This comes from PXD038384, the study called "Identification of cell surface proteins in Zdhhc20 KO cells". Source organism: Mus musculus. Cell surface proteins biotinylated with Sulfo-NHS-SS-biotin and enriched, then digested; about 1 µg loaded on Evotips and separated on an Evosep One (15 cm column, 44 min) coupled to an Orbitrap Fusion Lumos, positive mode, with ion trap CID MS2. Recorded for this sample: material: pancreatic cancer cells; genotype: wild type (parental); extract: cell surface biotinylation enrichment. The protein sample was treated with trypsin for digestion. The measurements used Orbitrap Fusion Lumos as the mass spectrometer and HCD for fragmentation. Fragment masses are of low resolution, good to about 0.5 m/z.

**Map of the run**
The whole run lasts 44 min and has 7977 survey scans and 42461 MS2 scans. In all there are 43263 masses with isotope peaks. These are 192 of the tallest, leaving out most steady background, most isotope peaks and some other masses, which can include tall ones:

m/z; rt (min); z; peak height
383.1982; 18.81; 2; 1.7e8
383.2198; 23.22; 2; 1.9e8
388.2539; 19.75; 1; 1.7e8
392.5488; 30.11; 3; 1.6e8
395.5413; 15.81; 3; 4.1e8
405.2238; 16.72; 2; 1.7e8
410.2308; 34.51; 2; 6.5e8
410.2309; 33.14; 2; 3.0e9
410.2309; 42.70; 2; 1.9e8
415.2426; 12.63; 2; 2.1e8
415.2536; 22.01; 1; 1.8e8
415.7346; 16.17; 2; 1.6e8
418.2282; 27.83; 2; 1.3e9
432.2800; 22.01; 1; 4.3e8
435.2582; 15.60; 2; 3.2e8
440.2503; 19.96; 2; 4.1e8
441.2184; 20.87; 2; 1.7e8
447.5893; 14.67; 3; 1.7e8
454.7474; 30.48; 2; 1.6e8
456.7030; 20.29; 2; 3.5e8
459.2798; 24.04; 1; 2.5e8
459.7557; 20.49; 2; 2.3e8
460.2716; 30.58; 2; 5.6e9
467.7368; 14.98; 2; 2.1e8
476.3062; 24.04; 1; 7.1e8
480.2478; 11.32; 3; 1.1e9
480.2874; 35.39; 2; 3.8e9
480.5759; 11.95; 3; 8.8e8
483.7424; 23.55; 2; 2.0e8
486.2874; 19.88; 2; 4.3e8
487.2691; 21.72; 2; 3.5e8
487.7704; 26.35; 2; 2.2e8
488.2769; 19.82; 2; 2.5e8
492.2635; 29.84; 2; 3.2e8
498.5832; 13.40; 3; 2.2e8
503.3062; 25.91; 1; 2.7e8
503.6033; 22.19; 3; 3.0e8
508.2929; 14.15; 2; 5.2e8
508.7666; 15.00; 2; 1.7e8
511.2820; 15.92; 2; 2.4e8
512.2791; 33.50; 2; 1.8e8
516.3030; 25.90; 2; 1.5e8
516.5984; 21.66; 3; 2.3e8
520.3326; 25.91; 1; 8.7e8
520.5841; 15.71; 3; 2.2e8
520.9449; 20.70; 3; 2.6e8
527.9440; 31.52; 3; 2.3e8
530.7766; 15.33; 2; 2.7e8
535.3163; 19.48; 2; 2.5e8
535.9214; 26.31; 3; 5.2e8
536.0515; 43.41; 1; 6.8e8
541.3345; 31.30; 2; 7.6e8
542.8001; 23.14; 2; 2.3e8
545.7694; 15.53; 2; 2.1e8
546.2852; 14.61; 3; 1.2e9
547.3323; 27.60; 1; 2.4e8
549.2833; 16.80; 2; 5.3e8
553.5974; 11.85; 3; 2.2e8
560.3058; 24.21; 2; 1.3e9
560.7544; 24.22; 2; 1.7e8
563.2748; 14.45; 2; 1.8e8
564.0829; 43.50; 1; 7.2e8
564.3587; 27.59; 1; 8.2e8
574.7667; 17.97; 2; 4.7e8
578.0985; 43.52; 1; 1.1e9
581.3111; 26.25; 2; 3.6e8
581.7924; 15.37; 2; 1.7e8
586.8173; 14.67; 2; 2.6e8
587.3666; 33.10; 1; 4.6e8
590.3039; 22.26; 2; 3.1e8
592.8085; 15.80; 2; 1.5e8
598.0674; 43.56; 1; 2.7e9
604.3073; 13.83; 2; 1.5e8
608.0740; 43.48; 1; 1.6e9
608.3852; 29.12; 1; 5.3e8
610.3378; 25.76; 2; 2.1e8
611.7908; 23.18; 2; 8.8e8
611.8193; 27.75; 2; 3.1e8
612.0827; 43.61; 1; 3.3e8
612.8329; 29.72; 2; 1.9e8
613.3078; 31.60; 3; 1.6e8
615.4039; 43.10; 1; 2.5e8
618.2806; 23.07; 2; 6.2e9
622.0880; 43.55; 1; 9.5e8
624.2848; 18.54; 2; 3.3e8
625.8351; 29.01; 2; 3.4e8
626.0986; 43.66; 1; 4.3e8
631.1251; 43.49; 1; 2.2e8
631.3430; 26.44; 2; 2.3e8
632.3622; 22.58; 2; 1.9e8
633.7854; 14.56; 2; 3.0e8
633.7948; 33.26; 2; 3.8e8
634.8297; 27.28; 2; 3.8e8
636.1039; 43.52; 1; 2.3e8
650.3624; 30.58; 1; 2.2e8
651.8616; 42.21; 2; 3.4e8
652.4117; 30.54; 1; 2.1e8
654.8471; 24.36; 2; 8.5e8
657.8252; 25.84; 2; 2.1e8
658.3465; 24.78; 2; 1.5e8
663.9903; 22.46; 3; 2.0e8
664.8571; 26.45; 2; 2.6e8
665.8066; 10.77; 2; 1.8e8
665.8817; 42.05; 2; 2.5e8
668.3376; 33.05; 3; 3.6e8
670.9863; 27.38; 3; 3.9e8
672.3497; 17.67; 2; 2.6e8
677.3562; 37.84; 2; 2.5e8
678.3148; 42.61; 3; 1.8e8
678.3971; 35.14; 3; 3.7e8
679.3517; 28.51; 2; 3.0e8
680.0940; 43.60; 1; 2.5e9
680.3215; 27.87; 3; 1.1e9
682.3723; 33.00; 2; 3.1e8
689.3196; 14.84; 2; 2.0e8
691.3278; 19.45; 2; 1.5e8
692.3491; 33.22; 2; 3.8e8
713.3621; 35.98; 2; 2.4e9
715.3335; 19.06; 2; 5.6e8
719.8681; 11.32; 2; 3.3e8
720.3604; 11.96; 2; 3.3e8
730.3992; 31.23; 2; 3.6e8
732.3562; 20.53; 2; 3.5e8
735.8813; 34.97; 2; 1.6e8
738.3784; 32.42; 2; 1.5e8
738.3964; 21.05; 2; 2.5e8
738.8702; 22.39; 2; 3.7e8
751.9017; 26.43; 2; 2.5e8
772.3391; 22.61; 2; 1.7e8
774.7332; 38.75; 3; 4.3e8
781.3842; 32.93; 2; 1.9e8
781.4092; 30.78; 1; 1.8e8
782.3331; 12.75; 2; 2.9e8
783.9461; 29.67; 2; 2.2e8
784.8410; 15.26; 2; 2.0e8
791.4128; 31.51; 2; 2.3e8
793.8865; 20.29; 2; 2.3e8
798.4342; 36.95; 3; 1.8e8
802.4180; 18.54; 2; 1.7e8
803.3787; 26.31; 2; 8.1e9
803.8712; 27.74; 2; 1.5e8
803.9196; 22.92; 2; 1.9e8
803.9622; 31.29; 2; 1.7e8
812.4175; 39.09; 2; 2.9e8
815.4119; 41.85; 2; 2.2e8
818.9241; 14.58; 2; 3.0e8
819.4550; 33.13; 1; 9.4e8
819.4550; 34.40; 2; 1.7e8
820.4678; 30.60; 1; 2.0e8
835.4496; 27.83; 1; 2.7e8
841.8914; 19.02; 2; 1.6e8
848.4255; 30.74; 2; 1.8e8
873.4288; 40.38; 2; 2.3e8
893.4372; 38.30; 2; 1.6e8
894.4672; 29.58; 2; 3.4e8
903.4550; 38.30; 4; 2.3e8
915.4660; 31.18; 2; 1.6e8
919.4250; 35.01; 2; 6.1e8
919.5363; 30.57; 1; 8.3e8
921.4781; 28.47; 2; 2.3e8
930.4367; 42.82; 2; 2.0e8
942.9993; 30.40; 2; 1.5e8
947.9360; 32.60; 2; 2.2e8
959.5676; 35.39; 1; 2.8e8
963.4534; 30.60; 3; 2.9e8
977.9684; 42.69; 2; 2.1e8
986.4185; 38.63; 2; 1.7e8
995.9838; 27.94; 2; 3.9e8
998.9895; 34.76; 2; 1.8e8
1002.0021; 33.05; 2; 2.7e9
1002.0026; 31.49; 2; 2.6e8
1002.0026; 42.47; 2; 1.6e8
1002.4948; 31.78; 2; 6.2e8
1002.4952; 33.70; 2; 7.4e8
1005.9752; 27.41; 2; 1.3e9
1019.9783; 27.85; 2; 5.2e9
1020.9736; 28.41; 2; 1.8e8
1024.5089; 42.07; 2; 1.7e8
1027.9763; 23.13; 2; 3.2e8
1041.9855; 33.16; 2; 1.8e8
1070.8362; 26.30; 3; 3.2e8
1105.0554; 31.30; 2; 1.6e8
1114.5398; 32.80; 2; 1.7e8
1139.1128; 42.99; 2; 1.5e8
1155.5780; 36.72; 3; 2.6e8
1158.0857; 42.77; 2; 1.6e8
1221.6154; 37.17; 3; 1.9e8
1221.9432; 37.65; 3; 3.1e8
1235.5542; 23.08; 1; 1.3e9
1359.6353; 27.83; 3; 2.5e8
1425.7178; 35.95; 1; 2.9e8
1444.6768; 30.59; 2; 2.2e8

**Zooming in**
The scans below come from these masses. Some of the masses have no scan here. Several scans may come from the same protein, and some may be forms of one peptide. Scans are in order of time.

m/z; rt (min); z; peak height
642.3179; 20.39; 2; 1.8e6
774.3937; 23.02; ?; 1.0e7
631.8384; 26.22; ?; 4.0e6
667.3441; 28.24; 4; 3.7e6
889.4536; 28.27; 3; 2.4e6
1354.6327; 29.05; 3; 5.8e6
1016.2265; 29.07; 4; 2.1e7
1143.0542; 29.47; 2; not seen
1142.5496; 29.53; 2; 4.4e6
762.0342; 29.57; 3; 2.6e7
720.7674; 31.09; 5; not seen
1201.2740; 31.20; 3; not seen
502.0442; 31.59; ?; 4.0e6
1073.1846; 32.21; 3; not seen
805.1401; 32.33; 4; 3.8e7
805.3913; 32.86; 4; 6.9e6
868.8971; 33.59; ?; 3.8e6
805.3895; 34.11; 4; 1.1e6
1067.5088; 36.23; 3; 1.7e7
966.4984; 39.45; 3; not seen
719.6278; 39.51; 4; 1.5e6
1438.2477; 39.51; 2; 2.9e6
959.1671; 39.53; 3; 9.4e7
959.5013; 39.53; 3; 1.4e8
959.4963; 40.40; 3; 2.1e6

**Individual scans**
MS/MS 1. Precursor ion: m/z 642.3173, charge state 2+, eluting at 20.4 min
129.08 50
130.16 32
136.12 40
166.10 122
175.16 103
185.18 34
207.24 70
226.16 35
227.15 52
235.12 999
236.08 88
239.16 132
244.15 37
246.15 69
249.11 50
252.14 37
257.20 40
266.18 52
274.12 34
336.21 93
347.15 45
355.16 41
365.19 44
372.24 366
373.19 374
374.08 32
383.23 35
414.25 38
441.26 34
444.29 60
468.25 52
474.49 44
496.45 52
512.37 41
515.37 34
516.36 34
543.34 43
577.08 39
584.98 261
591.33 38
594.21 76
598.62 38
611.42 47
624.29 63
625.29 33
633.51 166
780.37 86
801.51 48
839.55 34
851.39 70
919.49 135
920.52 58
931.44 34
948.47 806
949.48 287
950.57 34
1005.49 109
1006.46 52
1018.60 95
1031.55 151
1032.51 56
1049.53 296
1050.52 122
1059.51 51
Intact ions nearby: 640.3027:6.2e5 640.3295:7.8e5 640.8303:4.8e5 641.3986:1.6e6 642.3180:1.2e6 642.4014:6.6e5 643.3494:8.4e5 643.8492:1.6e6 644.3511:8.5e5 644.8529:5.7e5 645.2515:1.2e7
Identified fragments:
y1 +R	175.16
y5	594.21
y6 +W	780.37
y7 +A	851.39
y8 +P	948.47
y9 +T	1049.53
b2 +PH	235.12
b3 +T	336.21
y8-NH3	931.44
y9-H2O	1031.55
y10-H2O++	584.98
a2	207.24
parent-H2O++	633.51
Y immonium	136.12
y8 iso1	949.48
y9 iso1	1050.52
Best hit: PHTPAWNAAYR (prob. 0.99)

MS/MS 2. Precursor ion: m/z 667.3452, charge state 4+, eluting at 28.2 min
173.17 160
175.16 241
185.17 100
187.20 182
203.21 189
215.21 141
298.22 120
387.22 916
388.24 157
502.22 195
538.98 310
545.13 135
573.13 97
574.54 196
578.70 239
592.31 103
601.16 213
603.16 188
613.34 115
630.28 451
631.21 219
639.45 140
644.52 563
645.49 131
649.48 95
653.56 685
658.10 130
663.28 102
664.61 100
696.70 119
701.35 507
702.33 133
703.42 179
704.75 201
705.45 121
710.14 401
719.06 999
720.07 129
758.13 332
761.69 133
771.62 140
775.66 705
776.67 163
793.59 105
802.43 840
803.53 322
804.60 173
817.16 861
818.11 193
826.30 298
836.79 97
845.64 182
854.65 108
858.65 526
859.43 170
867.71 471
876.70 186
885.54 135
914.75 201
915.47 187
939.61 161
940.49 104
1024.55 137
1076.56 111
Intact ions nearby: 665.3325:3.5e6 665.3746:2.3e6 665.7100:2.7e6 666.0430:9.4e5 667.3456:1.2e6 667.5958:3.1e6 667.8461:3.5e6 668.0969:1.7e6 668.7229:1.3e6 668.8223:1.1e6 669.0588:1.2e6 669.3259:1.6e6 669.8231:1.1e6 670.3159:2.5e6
Identified fragments:
y1 +R	175.16
y3 +PD	387.22
y4 +D	502.22
y5 +Q	630.28
y6 +A	701.35
y7 +T	802.43
y8 +L	915.47
b8	939.61
b9 +H	1076.56
b9++	538.98
b10++ +A	574.54
b12++ +GT	653.56
b13++ +M	719.06
b14++ +L	775.66
b16++ +TT	876.70
b12-H2O++	644.52
b15-H2O++	817.16
b16-H2O++	867.71
y3 iso1	388.24
y5 iso1	631.21
y6 iso1	702.33
y7 iso1	803.53
b8 iso1	940.49
Best hit: IIRQEEGLHAGTMLTTLTAQDPDR (prob. 0.99)

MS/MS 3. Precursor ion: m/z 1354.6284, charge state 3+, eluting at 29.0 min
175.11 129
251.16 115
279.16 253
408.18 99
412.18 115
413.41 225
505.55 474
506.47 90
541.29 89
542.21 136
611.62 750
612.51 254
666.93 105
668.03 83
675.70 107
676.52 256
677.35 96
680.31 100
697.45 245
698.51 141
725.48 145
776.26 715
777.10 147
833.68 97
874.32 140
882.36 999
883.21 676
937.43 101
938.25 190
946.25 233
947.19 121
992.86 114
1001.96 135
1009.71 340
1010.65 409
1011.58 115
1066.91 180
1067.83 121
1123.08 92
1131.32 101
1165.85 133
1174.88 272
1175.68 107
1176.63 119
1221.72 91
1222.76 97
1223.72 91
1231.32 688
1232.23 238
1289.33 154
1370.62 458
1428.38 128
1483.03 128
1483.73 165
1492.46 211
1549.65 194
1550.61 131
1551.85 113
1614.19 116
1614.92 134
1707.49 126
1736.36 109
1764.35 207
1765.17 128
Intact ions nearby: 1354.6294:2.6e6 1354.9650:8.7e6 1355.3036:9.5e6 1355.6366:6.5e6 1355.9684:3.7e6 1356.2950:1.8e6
Identified fragments:
y1 +R	175.11
y6	697.45
y7++ +K	413.41
y9 +AI	1009.71
y9++	505.55
y11 +PD	1221.72
y11++	611.62
y13++ +VE	725.48
y14++ +T	776.26
y15++ +D	833.68
y16++ +P	882.36
y19++ +LQQ	1066.91
b2 +YD	279.16
b3 +E	408.18
a2 or y4++	251.16
a7 or y6-NH3	680.31
y17++ or y25-H2O+++	946.25
y6 iso1	698.51
Best hit: YDEEGGGEEDQDYDLSQLQQPDTVEPDAIKPVGIRR (prob. 0.90)

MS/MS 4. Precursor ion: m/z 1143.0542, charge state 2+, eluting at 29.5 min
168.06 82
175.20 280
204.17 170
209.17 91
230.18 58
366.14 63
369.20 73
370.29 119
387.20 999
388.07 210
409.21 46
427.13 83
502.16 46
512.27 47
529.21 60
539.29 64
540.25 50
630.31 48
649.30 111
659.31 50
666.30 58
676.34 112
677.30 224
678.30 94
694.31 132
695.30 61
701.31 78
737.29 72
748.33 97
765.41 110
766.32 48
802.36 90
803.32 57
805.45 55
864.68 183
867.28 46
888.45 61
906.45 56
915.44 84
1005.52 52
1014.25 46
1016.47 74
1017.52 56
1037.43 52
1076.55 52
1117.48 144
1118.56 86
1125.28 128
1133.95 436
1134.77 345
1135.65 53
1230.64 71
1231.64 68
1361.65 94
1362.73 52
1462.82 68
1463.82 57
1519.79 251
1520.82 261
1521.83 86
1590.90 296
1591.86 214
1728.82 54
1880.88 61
Identified fragments:
y1 +R	175.20
y4 +DPD	502.16
y5 +Q	630.31
y6 +A	701.31
y7 +T	802.36
y8 +L	915.44
y9 +T	1016.47
y10 +T	1117.48
y11 +L	1230.64
y12 +M	1361.65
y13 +T	1462.82
y14 +G	1519.79
y15 +A	1590.90
y16++ +H	864.68
y19++ +EGL	1014.25
b6	694.31
b7 +A	765.41
b4-NH3	427.13
b5-H2O	539.29
b6-H2O	676.34
b6-NH3	677.30
b7-NH3	748.33
b8-NH3	805.45
b9-NH3	906.45
b10-NH3	1037.43
a2	230.18
a5	529.21
a6	666.30
a7	737.29
y3-NH3 or b3-NH3	370.29
y3 or b3	387.20
parent-H2O++	1133.95
b6-NH3 iso1	678.30
b6 iso1	695.30
b7 iso1	766.32
y7 iso1	803.32
y9 iso1	1017.52
y10 iso1	1118.56
y11 iso1	1231.64
y12 iso1	1362.73
y13 iso1	1463.82
y14 iso1	1520.82
y15 iso1	1591.86
Best hit: QEEGLHAGTMLTTLTAQDPDR at M+1 (prob. 0.99)

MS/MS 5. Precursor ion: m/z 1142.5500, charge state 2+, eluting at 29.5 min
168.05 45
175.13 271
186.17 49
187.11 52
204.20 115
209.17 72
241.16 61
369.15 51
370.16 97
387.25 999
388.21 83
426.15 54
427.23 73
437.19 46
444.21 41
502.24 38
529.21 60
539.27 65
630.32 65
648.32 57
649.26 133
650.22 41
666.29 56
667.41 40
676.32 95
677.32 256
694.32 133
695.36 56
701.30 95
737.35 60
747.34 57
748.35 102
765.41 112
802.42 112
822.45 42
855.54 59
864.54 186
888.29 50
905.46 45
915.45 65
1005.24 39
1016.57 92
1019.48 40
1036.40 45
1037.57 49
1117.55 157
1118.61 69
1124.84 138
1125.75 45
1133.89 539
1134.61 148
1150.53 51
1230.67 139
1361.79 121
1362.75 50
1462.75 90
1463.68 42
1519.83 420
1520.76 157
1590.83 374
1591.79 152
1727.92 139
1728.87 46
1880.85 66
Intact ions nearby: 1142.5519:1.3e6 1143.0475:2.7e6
Compared with scan 2, the neutral mass is about 382.27 Da lighter. The peaks in common include scan 2's y1, y3, y4, y5, y6, y7 and y8. Moved by the same mass: scan 2's b9 to 694.32 (b6 here).
Identified fragments:
y1 +R	175.13
y3 +PD	387.25
y4 +D	502.24
y5 +Q	630.32
y6 +A	701.30
y7 +T	802.42
y8 +L	915.45
y9 +T	1016.57
y10 +T	1117.55
y11 +L	1230.67
y12 +M	1361.79
y13 +T	1462.75
y14 +G	1519.83
y15 +A	1590.83
y16 +H	1727.92
y16++	864.54
b4	444.21
b6 +LH	694.32
b7 +A	765.41
b8 +G	822.45
y16-H2O++	855.54
b2-NH3	241.16
b3-H2O	369.15
b3-NH3	370.16
b4-H2O	426.15
b4-NH3	427.23
b5-H2O	539.27
b6-H2O	676.32
b6-NH3	677.32
b7-H2O	747.34
b7-NH3	748.35
b9-H2O	905.46
b10-H2O	1036.40
b10-NH3	1037.57
b11-NH3	1150.53
a5	529.21
a6	666.29
a7	737.35
parent-H2O++	1133.89
y3 iso1	388.21
b6 iso1	695.36
y10 iso1	1118.61
y12 iso1	1362.75
y13 iso1	1463.68
y14 iso1	1520.76
y15 iso1	1591.79
y16 iso1	1728.87
Best hit: QEEGLHAGTMLTTLTAQDPDR (prob. 0.99)

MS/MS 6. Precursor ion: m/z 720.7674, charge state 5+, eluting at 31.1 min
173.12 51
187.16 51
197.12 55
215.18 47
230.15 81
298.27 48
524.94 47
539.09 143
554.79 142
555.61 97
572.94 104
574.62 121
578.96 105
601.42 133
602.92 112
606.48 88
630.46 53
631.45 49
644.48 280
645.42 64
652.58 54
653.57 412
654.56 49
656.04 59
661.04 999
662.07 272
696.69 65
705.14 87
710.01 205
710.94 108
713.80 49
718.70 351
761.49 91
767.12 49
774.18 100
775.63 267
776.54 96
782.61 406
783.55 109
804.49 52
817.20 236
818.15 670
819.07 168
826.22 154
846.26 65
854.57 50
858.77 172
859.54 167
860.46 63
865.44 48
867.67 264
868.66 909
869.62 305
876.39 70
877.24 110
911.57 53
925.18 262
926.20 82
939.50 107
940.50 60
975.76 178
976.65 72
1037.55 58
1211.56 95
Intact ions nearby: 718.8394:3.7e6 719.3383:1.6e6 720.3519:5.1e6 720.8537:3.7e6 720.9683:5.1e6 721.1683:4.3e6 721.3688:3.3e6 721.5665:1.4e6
Relative to scan 2, the neutral mass is about 933.45 Da heavier. Shared peaks include scan 2's b8, b9++, b10++, b12++, b14++ and b16++.
Identified fragments:
y8++	554.79
y10++ +PD	661.04
y12++ +QD	782.61
y13++ +A	818.15
y14++ +T	868.66
y15++ +L	925.18
y16++ +T	975.76
b8	939.50
b9++ +H	539.09
b10++ +A	574.62
b11++ +G	602.92
b12++ +T	653.57
b14++ +ML	775.63
b16++ +TT	876.39
b16-H2O++	867.67
a8	911.57
b13++ or y11++	718.70
b15++ or b7	826.22
b8 iso1	940.50
Best hit: IIRQEEGLHAGTMLTTLTAQDPDRYMQQNIR (prob. 0.99)

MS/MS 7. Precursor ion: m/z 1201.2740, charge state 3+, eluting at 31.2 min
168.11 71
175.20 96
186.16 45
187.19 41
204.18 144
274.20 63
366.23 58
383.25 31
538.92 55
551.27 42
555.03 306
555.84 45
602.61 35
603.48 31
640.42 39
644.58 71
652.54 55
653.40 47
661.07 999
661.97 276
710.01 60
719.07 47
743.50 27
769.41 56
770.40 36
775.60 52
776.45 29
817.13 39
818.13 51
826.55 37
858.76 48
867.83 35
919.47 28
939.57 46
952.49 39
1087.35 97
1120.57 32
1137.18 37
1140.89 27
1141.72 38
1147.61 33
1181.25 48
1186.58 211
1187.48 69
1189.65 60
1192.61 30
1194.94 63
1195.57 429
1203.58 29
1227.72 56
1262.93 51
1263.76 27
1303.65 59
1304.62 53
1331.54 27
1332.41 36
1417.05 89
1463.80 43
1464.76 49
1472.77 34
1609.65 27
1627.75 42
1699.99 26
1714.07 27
Identified fragments:
y1 +R	175.20
y7	952.49
y8++ +R	555.03
y10++ +PD	661.07
y22++	1262.93
b3 +IIR	383.25
b5 +QE	640.42
b6 +E	769.41
b7 +G	826.55
b8 +L	939.57
b9++ +H	538.92
b10 +A	1147.61
b14++	775.60
b21++	1140.89
y10-NH3	1303.65
b3-NH3	366.23
b11-H2O	1186.58
b11-H2O iso1	1187.48
y10-NH3 iso1	1304.62
Best hit: IIRQEEGLHAGTMLTTLTAQDPDRYMQQNIR at M+2 (prob. 0.40); else IIRQEEGLHAGTMLTTLTAQ[Deamidated]DPDRYMQQNIR at M+1 (prob. 0.40); else IIRQEEGLHAGTMLTTLTAQDPDRYMQQN[Deamidated]IR at M+1 (prob. 0.10); else IIRQEEGLHAGTMLTTLTAQDPDRYMQQ[Deamidated]NIR at M+1 (prob. 0.05)
Either deamidation, or the instrument picked a heavier isotope.

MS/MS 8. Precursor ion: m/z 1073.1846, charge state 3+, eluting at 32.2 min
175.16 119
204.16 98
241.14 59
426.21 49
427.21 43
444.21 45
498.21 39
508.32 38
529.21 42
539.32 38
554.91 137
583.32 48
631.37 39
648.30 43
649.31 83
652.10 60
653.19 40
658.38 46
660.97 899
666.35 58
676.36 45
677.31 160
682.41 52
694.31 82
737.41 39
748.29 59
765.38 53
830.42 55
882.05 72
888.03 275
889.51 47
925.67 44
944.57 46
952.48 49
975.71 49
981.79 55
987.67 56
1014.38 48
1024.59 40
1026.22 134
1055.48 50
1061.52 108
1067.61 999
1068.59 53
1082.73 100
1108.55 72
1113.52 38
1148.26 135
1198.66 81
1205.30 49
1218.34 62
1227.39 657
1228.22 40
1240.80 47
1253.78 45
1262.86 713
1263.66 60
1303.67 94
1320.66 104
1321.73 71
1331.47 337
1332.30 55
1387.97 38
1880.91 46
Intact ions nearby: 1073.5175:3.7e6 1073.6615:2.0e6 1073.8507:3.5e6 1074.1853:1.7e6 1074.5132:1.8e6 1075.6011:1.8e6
Compared with scan 6, this peptide measures about 382.27 Da lighter. Recurring here: scan 6's y8++, y10++ and y16++.
Identified fragments:
y1 +R	175.16
y5	658.38
y7 +YM	952.48
y8 +R	1108.55
y8++	554.91
y10 +PD	1320.66
y10++	660.97
y16++	975.71
y17++ +T	1026.22
y18++ +L	1082.73
y19++ +M	1148.26
y20++ +T	1198.66
y21++ +G	1227.39
y22++ +A	1262.86
y23++ +H	1331.47
y23+++	888.03
y24++ +L	1387.97
y25+++ +G	944.57
y26+++ +E	987.67
b4	444.21
b6 +LH	694.31
b7 +A	765.38
b20++	1055.48
y10-NH3	1303.67
y22-H2O++	1253.78
b2-NH3	241.14
b4-H2O	426.21
b5-H2O	539.32
b6-NH3	677.31
b7-NH3	748.29
b18-NH3	1880.91
a6	666.35
a7	737.41
parent-H2O+++	1067.61
y10 iso1	1321.73
Best hit: QEEGLHAGTMLTTLTAQDPDRYMQQNIR (prob. 0.99)

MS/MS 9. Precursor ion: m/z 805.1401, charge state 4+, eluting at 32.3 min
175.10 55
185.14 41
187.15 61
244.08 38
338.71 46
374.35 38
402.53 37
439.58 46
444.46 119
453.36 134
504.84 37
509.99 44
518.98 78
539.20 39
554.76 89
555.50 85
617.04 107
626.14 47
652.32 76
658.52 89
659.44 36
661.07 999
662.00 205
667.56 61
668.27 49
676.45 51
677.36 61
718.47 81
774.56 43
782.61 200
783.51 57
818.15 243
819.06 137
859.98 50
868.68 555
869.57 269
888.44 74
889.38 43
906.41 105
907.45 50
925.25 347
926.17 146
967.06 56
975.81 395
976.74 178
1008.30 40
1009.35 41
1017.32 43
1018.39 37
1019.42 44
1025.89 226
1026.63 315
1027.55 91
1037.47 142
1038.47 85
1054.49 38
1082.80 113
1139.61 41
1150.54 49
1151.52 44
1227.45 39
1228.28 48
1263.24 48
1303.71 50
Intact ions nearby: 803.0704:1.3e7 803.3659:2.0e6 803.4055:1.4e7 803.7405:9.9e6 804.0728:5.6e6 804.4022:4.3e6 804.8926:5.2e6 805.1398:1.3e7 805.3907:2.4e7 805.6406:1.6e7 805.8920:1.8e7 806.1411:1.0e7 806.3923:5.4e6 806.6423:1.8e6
The same neutral mass as scan 8, at another charge and at about the same time. Shared peaks include that scan's y1, y5, y8++, y10++, y16++, y17++ and y18++.
Identified fragments:
y1 +R	175.10
y5	658.52
y8++ +RYM	554.76
y10++ +PD	661.07
y11++ +D	718.47
y12++ +Q	782.61
y13++ +A	818.15
y14++ +T	868.68
y15++ +L	925.25
y15+++	617.04
y16++ +T	975.81
y17++ +T	1025.89
y18++ +L	1082.80
b10	1054.49
y10-NH3	1303.71
b5-H2O	539.20
b6-NH3	677.36
b9-NH3	906.41
b9-H2O++	453.36
b10-NH3	1037.47
b11-NH3	1150.54
y5 iso1	659.44
b9-NH3 iso1	907.45
b10-NH3 iso1	1038.47
b11-NH3 iso1	1151.52
Best hit: QEEGLHAGTMLTTLTAQDPDRYMQQNIR (prob. 0.99)

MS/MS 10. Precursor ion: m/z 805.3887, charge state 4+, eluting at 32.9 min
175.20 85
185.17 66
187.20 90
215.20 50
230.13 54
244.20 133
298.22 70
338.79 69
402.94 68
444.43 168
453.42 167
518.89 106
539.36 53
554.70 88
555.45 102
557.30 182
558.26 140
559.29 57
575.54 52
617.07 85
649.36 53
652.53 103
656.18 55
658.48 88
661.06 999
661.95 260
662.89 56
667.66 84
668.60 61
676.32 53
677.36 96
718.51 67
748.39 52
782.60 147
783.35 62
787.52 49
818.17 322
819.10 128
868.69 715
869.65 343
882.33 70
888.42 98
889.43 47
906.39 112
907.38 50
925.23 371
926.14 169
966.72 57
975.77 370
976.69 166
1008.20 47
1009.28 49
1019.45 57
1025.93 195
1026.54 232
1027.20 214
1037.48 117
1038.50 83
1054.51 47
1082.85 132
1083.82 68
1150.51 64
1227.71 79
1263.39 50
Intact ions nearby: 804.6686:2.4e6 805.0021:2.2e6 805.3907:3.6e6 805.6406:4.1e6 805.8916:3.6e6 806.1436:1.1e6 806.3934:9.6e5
Identified fragments:
y1 +R	175.20
y5	658.48
y8++ +RYM	554.70
y10++ +PD	661.06
y11++ +D	718.51
y14++ +TAQ[Deamidated]	868.69
y15++ +L	925.23
y16++ +T	975.77
y18++ +LT	1082.85
y21++ +GTM	1227.71
y22++ +A	1263.39
y23+++ +H	888.42
b5	557.30
b10	1054.51
b5-H2O	539.36
b6-H2O	676.32
b6-NH3	677.36
b7-NH3	748.39
b9-NH3	906.39
b10-NH3	1037.48
b11-NH3	1150.51
a2	230.13
y17++ or a10	1026.54
b9-NH3 iso1	907.38
b10-NH3 iso1	1038.50
Best hit: QEEGLHAGTMLTTLTAQ[Deamidated]DPDRYMQQNIR (prob. 0.40); else QEEGLHAGTMLTTLTAQDPDRYMQQNIR at M+1 (prob. 0.35); else anything else (prob. 0.25)

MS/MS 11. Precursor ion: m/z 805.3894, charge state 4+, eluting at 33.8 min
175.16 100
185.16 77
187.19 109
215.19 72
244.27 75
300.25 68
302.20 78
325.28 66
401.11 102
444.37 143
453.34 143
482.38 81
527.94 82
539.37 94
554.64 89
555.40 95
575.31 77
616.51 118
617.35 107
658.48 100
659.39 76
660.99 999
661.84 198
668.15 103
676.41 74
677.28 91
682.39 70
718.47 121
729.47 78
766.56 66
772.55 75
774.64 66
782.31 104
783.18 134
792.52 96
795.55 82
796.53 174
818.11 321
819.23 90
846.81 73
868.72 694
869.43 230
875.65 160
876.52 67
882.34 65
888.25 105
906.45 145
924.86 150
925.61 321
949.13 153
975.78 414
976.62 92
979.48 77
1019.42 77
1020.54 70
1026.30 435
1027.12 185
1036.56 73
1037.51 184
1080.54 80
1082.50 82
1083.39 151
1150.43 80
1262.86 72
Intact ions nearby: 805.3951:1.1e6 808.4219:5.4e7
Identified fragments:
y1 +R	175.16
y5	658.48
y10++	660.99
y11++ +D	718.47
y12++ +Q	782.31
y13++ +A	818.11
y14++ +T	868.72
y15++ +L	924.86
y16++ +T	975.78
y17++ +T	1026.30
y18++ +L	1082.50
y22++	1262.86
b4	444.37
b10++	527.94
b15++	792.52
b5-H2O	539.37
b6-NH3	677.28
b9-NH3	906.45
b10-H2O	1036.56
b10-NH3	1037.51
b11-NH3	1150.43
Best hit: QEEGLHAGTMLTTLTAQDPDRYMQQNIR at M+1 (prob. 0.85); else anything else (prob. 0.15)

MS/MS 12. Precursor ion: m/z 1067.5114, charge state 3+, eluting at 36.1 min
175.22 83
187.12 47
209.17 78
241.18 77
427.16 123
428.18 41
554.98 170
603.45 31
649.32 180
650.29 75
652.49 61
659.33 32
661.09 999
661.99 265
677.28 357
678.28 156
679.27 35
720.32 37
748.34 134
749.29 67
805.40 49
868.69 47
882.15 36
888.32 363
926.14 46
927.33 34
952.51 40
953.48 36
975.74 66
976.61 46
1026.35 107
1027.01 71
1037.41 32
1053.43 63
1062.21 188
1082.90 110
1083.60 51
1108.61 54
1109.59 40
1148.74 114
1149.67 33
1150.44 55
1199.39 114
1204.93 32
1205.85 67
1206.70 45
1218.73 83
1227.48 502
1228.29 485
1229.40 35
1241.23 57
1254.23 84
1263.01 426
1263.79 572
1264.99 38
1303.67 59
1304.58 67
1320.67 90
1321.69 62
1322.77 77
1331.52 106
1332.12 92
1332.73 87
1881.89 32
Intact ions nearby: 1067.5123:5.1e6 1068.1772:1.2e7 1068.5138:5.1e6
Compared with scan 9, the neutral mass is about 17.02 Da lighter. The peaks in common include that scan's y1, y8++, y10++, y14++, y16++, y17++ and y18++. Moved by the same mass: scan 9's b10 to 1037.41.
Identified fragments:
y1 +R	175.22
y7	952.51
y8 +R	1108.61
y8++	554.98
y10 +PD	1320.67
y10++	661.09
y14++	868.69
y16++ +TL	975.74
y17++ +T	1026.35
y18++ +L	1082.90
y21++ +GTM	1227.48
y23++ +HA	1331.52
b2 +[Gln->pyro-Glu]-QE	241.18
b4 +EG	427.16
b6 +LH	677.28
b7 +A	748.34
b8 +G	805.40
b10 +TM	1037.41
b11 +L	1150.44
y10-NH3	1303.67
b6-H2O	659.33
a6	649.32
a7	720.32
y22++ or b23-H2O++	1263.01
b4 iso1	428.18
b6 iso1	678.28
b7 iso1	749.29
y8 iso1	1109.59
y10 iso1	1321.69
Best hit: [Gln->pyro-Glu]-QEEGLHAGTMLTTLTAQDPDRYMQQNIR (prob. 0.99)

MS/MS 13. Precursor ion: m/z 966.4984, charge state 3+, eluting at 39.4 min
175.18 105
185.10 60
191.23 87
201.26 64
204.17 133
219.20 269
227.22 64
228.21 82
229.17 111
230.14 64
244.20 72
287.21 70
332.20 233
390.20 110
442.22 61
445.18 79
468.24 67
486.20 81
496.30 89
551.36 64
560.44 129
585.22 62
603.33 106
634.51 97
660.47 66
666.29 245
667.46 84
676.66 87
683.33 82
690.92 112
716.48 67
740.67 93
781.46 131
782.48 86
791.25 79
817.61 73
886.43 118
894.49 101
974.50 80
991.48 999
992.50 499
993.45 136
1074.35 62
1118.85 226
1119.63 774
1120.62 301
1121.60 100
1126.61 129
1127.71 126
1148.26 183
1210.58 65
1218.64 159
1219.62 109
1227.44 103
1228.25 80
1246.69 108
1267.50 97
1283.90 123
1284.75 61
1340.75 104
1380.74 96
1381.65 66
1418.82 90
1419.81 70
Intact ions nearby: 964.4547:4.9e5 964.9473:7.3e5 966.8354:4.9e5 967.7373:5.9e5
Identified fragments:
y1 +R	175.18
y3 +TN	390.20
y5 +FE	666.29
y6 +D	781.46
y8 +PI	991.48
y8++	496.30
y9 +K	1119.63
y9++	560.44
y10 +V	1218.64
y12 +TV	1418.82
y22++	1227.44
y23++ +L	1283.90
b2 +FA	219.20
b3 +I	332.20
b4 +L	445.18
b6 +TD[Cation:Na]	683.33
b11	1210.58
b12 +G	1267.50
b13 +L	1380.74
b13++	690.92
b14++ +V	740.67
y8-NH3	974.50
b8 or y7	894.49
y5 iso1	667.46
y6 iso1	782.48
y8 iso1	992.50
y9 iso1	1120.62
y10 iso1	1219.62
b13 iso1	1381.65
y12 iso1	1419.81
Best hit: FAILTDPNSNDGLVTVVKPIDFETNR with a sodium ion in place of a proton (+21.982 Da); the site is not settled (prob. 0.90)

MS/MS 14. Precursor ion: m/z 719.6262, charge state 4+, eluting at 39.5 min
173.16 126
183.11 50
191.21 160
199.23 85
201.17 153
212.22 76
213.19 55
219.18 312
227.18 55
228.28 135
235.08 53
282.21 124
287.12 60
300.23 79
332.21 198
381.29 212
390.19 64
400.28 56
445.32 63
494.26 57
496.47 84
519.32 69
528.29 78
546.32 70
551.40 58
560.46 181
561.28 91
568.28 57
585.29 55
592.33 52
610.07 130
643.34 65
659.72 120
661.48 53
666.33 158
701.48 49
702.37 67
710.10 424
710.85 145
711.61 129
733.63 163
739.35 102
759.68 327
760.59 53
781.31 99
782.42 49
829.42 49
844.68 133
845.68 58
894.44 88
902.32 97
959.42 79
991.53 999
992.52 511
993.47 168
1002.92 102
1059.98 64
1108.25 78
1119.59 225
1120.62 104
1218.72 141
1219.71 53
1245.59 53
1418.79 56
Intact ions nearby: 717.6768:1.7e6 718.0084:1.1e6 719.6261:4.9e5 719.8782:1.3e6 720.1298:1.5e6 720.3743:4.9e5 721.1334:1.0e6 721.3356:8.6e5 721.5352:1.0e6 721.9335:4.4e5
Against scan 13, this peptide measures about 22.00 Da lighter. Recurring here: that scan's y5, y6, y8, y8++, y9, y9++, y10 and y12. Shifted by that mass: scan 13's b6 to 661.48, b12 to 1245.59.
Identified fragments:
y3 +TNR	390.19
y4 +E	519.32
y5 +F	666.33
y6 +D	781.31
y7 +I	894.44
y8 +P	991.53
y8++	496.47
y9 +K	1119.59
y9++	560.46
y10 +V	1218.72
y10++	610.07
y11++ +V	659.72
y12 +T	1418.79
y12++	710.10
y13++ +V	759.68
y15++ +GL	844.68
y16++ +D	902.32
y18++ +SN	1002.92
y20++ +PN	1108.25
y20+++	739.35
b2 +FA	219.18
b3 +I	332.21
b4 +L	445.32
b5 +T	546.32
b6 +D	661.48
b9 +PNS	959.42
b12 +NDG	1245.59
b16++	829.42
b2-H2O	201.17
b6-H2O	643.34
a2	191.21
y6 iso1	782.42
y8 iso1	992.52
y9 iso1	1120.62
y10 iso1	1219.71
Best hit: FAILTDPNSNDGLVTVVKPIDFETNR (prob. 0.99)

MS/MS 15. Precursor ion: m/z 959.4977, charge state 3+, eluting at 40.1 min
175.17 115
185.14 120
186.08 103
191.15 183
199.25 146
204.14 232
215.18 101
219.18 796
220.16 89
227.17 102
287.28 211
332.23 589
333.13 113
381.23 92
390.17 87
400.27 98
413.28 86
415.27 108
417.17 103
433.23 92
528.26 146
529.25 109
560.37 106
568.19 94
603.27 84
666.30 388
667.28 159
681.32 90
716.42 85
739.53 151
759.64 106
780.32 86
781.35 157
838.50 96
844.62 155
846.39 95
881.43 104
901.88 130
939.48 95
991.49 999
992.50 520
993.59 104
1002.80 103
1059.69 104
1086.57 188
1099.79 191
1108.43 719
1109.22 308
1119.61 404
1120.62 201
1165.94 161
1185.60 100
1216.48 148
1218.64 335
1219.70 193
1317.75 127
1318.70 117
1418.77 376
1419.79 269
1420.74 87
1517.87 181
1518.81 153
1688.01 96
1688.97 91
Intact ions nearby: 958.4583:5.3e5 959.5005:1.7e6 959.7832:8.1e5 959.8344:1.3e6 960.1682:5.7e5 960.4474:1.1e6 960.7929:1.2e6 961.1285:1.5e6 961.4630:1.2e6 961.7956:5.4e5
Identified fragments:
y1 +R	175.17
y3 +TN	390.17
y5 +FE	666.30
y6 +D	781.35
y8 +PI	991.49
y9 +K	1119.61
y9++	560.37
y10 +V	1218.64
y11 +V	1317.75
y12 +T	1418.77
y13 +V	1517.87
y13++	759.64
y15 +GL	1688.01
y15++	844.62
y16++ +D	901.88
y20++	1108.43
y20+++	739.53
y21++ +D	1165.94
y22++ +T	1216.48
b2 +FA	219.18
b3 +I	332.23
b15++	780.32
y20-H2O++	1099.79
b5-H2O	528.26
a2	191.15
y5 iso1	667.28
y8 iso1	992.50
y9 iso1	1120.62
y10 iso1	1219.70
y11 iso1	1318.70
y12 iso1	1419.79
y13 iso1	1518.81
y15 iso1	1688.97
Best hit: FAILTDPNSN[Deamidated]DGLVTVVKPIDFETNR (prob. 0.45); else FAILTDPN[Deamidated]SNDGLVTVVKPIDFETNR (prob. 0.35); else FAILTDPNSNDGLVTVVKPIDFETNR at M+1 (prob. 0.15)

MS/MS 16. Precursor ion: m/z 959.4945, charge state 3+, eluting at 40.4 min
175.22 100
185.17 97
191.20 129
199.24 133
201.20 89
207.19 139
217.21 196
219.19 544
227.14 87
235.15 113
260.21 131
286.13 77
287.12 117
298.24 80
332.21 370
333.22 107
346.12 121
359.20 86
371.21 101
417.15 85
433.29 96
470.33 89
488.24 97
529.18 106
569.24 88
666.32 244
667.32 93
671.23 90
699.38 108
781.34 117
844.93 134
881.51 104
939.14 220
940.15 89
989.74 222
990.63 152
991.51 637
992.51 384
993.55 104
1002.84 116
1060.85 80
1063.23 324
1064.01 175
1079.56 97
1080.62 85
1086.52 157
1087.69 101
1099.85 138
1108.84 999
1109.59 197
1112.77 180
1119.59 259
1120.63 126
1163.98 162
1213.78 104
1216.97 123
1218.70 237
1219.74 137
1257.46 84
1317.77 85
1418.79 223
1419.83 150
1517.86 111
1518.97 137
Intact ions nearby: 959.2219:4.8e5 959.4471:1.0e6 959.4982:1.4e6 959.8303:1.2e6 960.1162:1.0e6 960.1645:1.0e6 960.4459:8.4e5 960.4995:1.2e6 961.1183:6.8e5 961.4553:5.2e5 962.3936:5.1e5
Identified fragments:
y1 +R	175.22
y4++ +ETN	260.21
y5 +F	666.32
y6 +D	781.34
y8 +PI	991.51
y9 +K	1119.59
y10 +V	1218.70
y11 +V	1317.77
y12 +T	1418.79
y13 +V	1517.86
y15++ +GL	844.93
y20++	1108.84
y22++ +TD	1216.97
b2 +FA	219.19
b3 +I	332.21
b2-H2O	201.20
a2	191.20
y5 iso1	667.32
y8 iso1	992.51
y9 iso1	1120.63
y10 iso1	1219.74
y12 iso1	1419.83
Best hit: FAILTDPNSN[Deamidated]DGLVTVVKPIDFETNR (prob. 0.45); else FAILTDPN[Deamidated]SNDGLVTVVKPIDFETNR (prob. 0.40)
Too few site-determining ions to place the modification firmly.

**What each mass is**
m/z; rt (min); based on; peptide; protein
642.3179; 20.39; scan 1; PHTPAWNAAYR; Cdh2
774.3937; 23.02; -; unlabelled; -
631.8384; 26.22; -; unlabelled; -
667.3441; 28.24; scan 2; IIRQEEGLHAGTMLTTLTAQDPDR; Cdh2
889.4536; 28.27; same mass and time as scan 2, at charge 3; IIRQEEGLHAGTMLTTLTAQDPDR; Cdh2
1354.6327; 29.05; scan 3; YDEEGGGEEDQDYDLSQLQQPDTVEPDAIKPVGIRR; Cdh2
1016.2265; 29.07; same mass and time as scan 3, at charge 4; YDEEGGGEEDQDYDLSQLQQPDTVEPDAIKPVGIRR; Cdh2
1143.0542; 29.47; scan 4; QEEGLHAGTMLTTLTAQDPDR at M+1; Cdh2
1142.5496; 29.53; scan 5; QEEGLHAGTMLTTLTAQDPDR; Cdh2
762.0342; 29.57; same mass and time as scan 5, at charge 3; QEEGLHAGTMLTTLTAQDPDR; Cdh2
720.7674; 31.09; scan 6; IIRQEEGLHAGTMLTTLTAQDPDRYMQQNIR; Cdh2
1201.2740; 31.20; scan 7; IIRQEEGLHAGTMLTTLTAQDPDRYMQQNIR at M+2 (uncertain); Cdh2
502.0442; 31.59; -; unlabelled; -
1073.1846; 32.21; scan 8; QEEGLHAGTMLTTLTAQDPDRYMQQNIR; Cdh2
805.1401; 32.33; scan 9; QEEGLHAGTMLTTLTAQDPDRYMQQNIR; Cdh2
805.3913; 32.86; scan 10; QEEGLHAGTMLTTLTAQ[Deamidated]DPDRYMQQNIR (only a guess); Cdh2, if the peptide is right
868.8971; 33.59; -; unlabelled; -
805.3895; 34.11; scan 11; QEEGLHAGTMLTTLTAQDPDRYMQQNIR at M+1; Cdh2
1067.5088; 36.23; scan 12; [Gln->pyro-Glu]-QEEGLHAGTMLTTLTAQDPDRYMQQNIR; Cdh2
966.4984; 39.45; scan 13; FAILTDPNSNDGLVTVVKPIDFETNR, carrying a sodium ion in place of a proton (+21.982 Da) at an undetermined site; Cdh2
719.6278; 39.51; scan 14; FAILTDPNSNDGLVTVVKPIDFETNR; Cdh2
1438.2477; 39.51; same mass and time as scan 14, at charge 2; FAILTDPNSNDGLVTVVKPIDFETNR; Cdh2
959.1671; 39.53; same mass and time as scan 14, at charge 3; FAILTDPNSNDGLVTVVKPIDFETNR; Cdh2
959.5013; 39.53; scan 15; FAILTDPNSN[Deamidated]DGLVTVVKPIDFETNR (modification uncertain); Cdh2
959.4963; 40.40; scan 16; FAILTDPNSN[Deamidated]DGLVTVVKPIDFETNR (site uncertain); Cdh2

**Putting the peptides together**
- Scans 1, 2, 3, 4, 5, 6, 7, 8, 9, 11, 12, 13, 14, 15 and 16: 7 peptides of Cadherin-2 (Cdh2, P15116). These scans cover residues 411-421, 431-456, 503-533 and 773-808 of its 906 residues. Scan 10 may belong here too.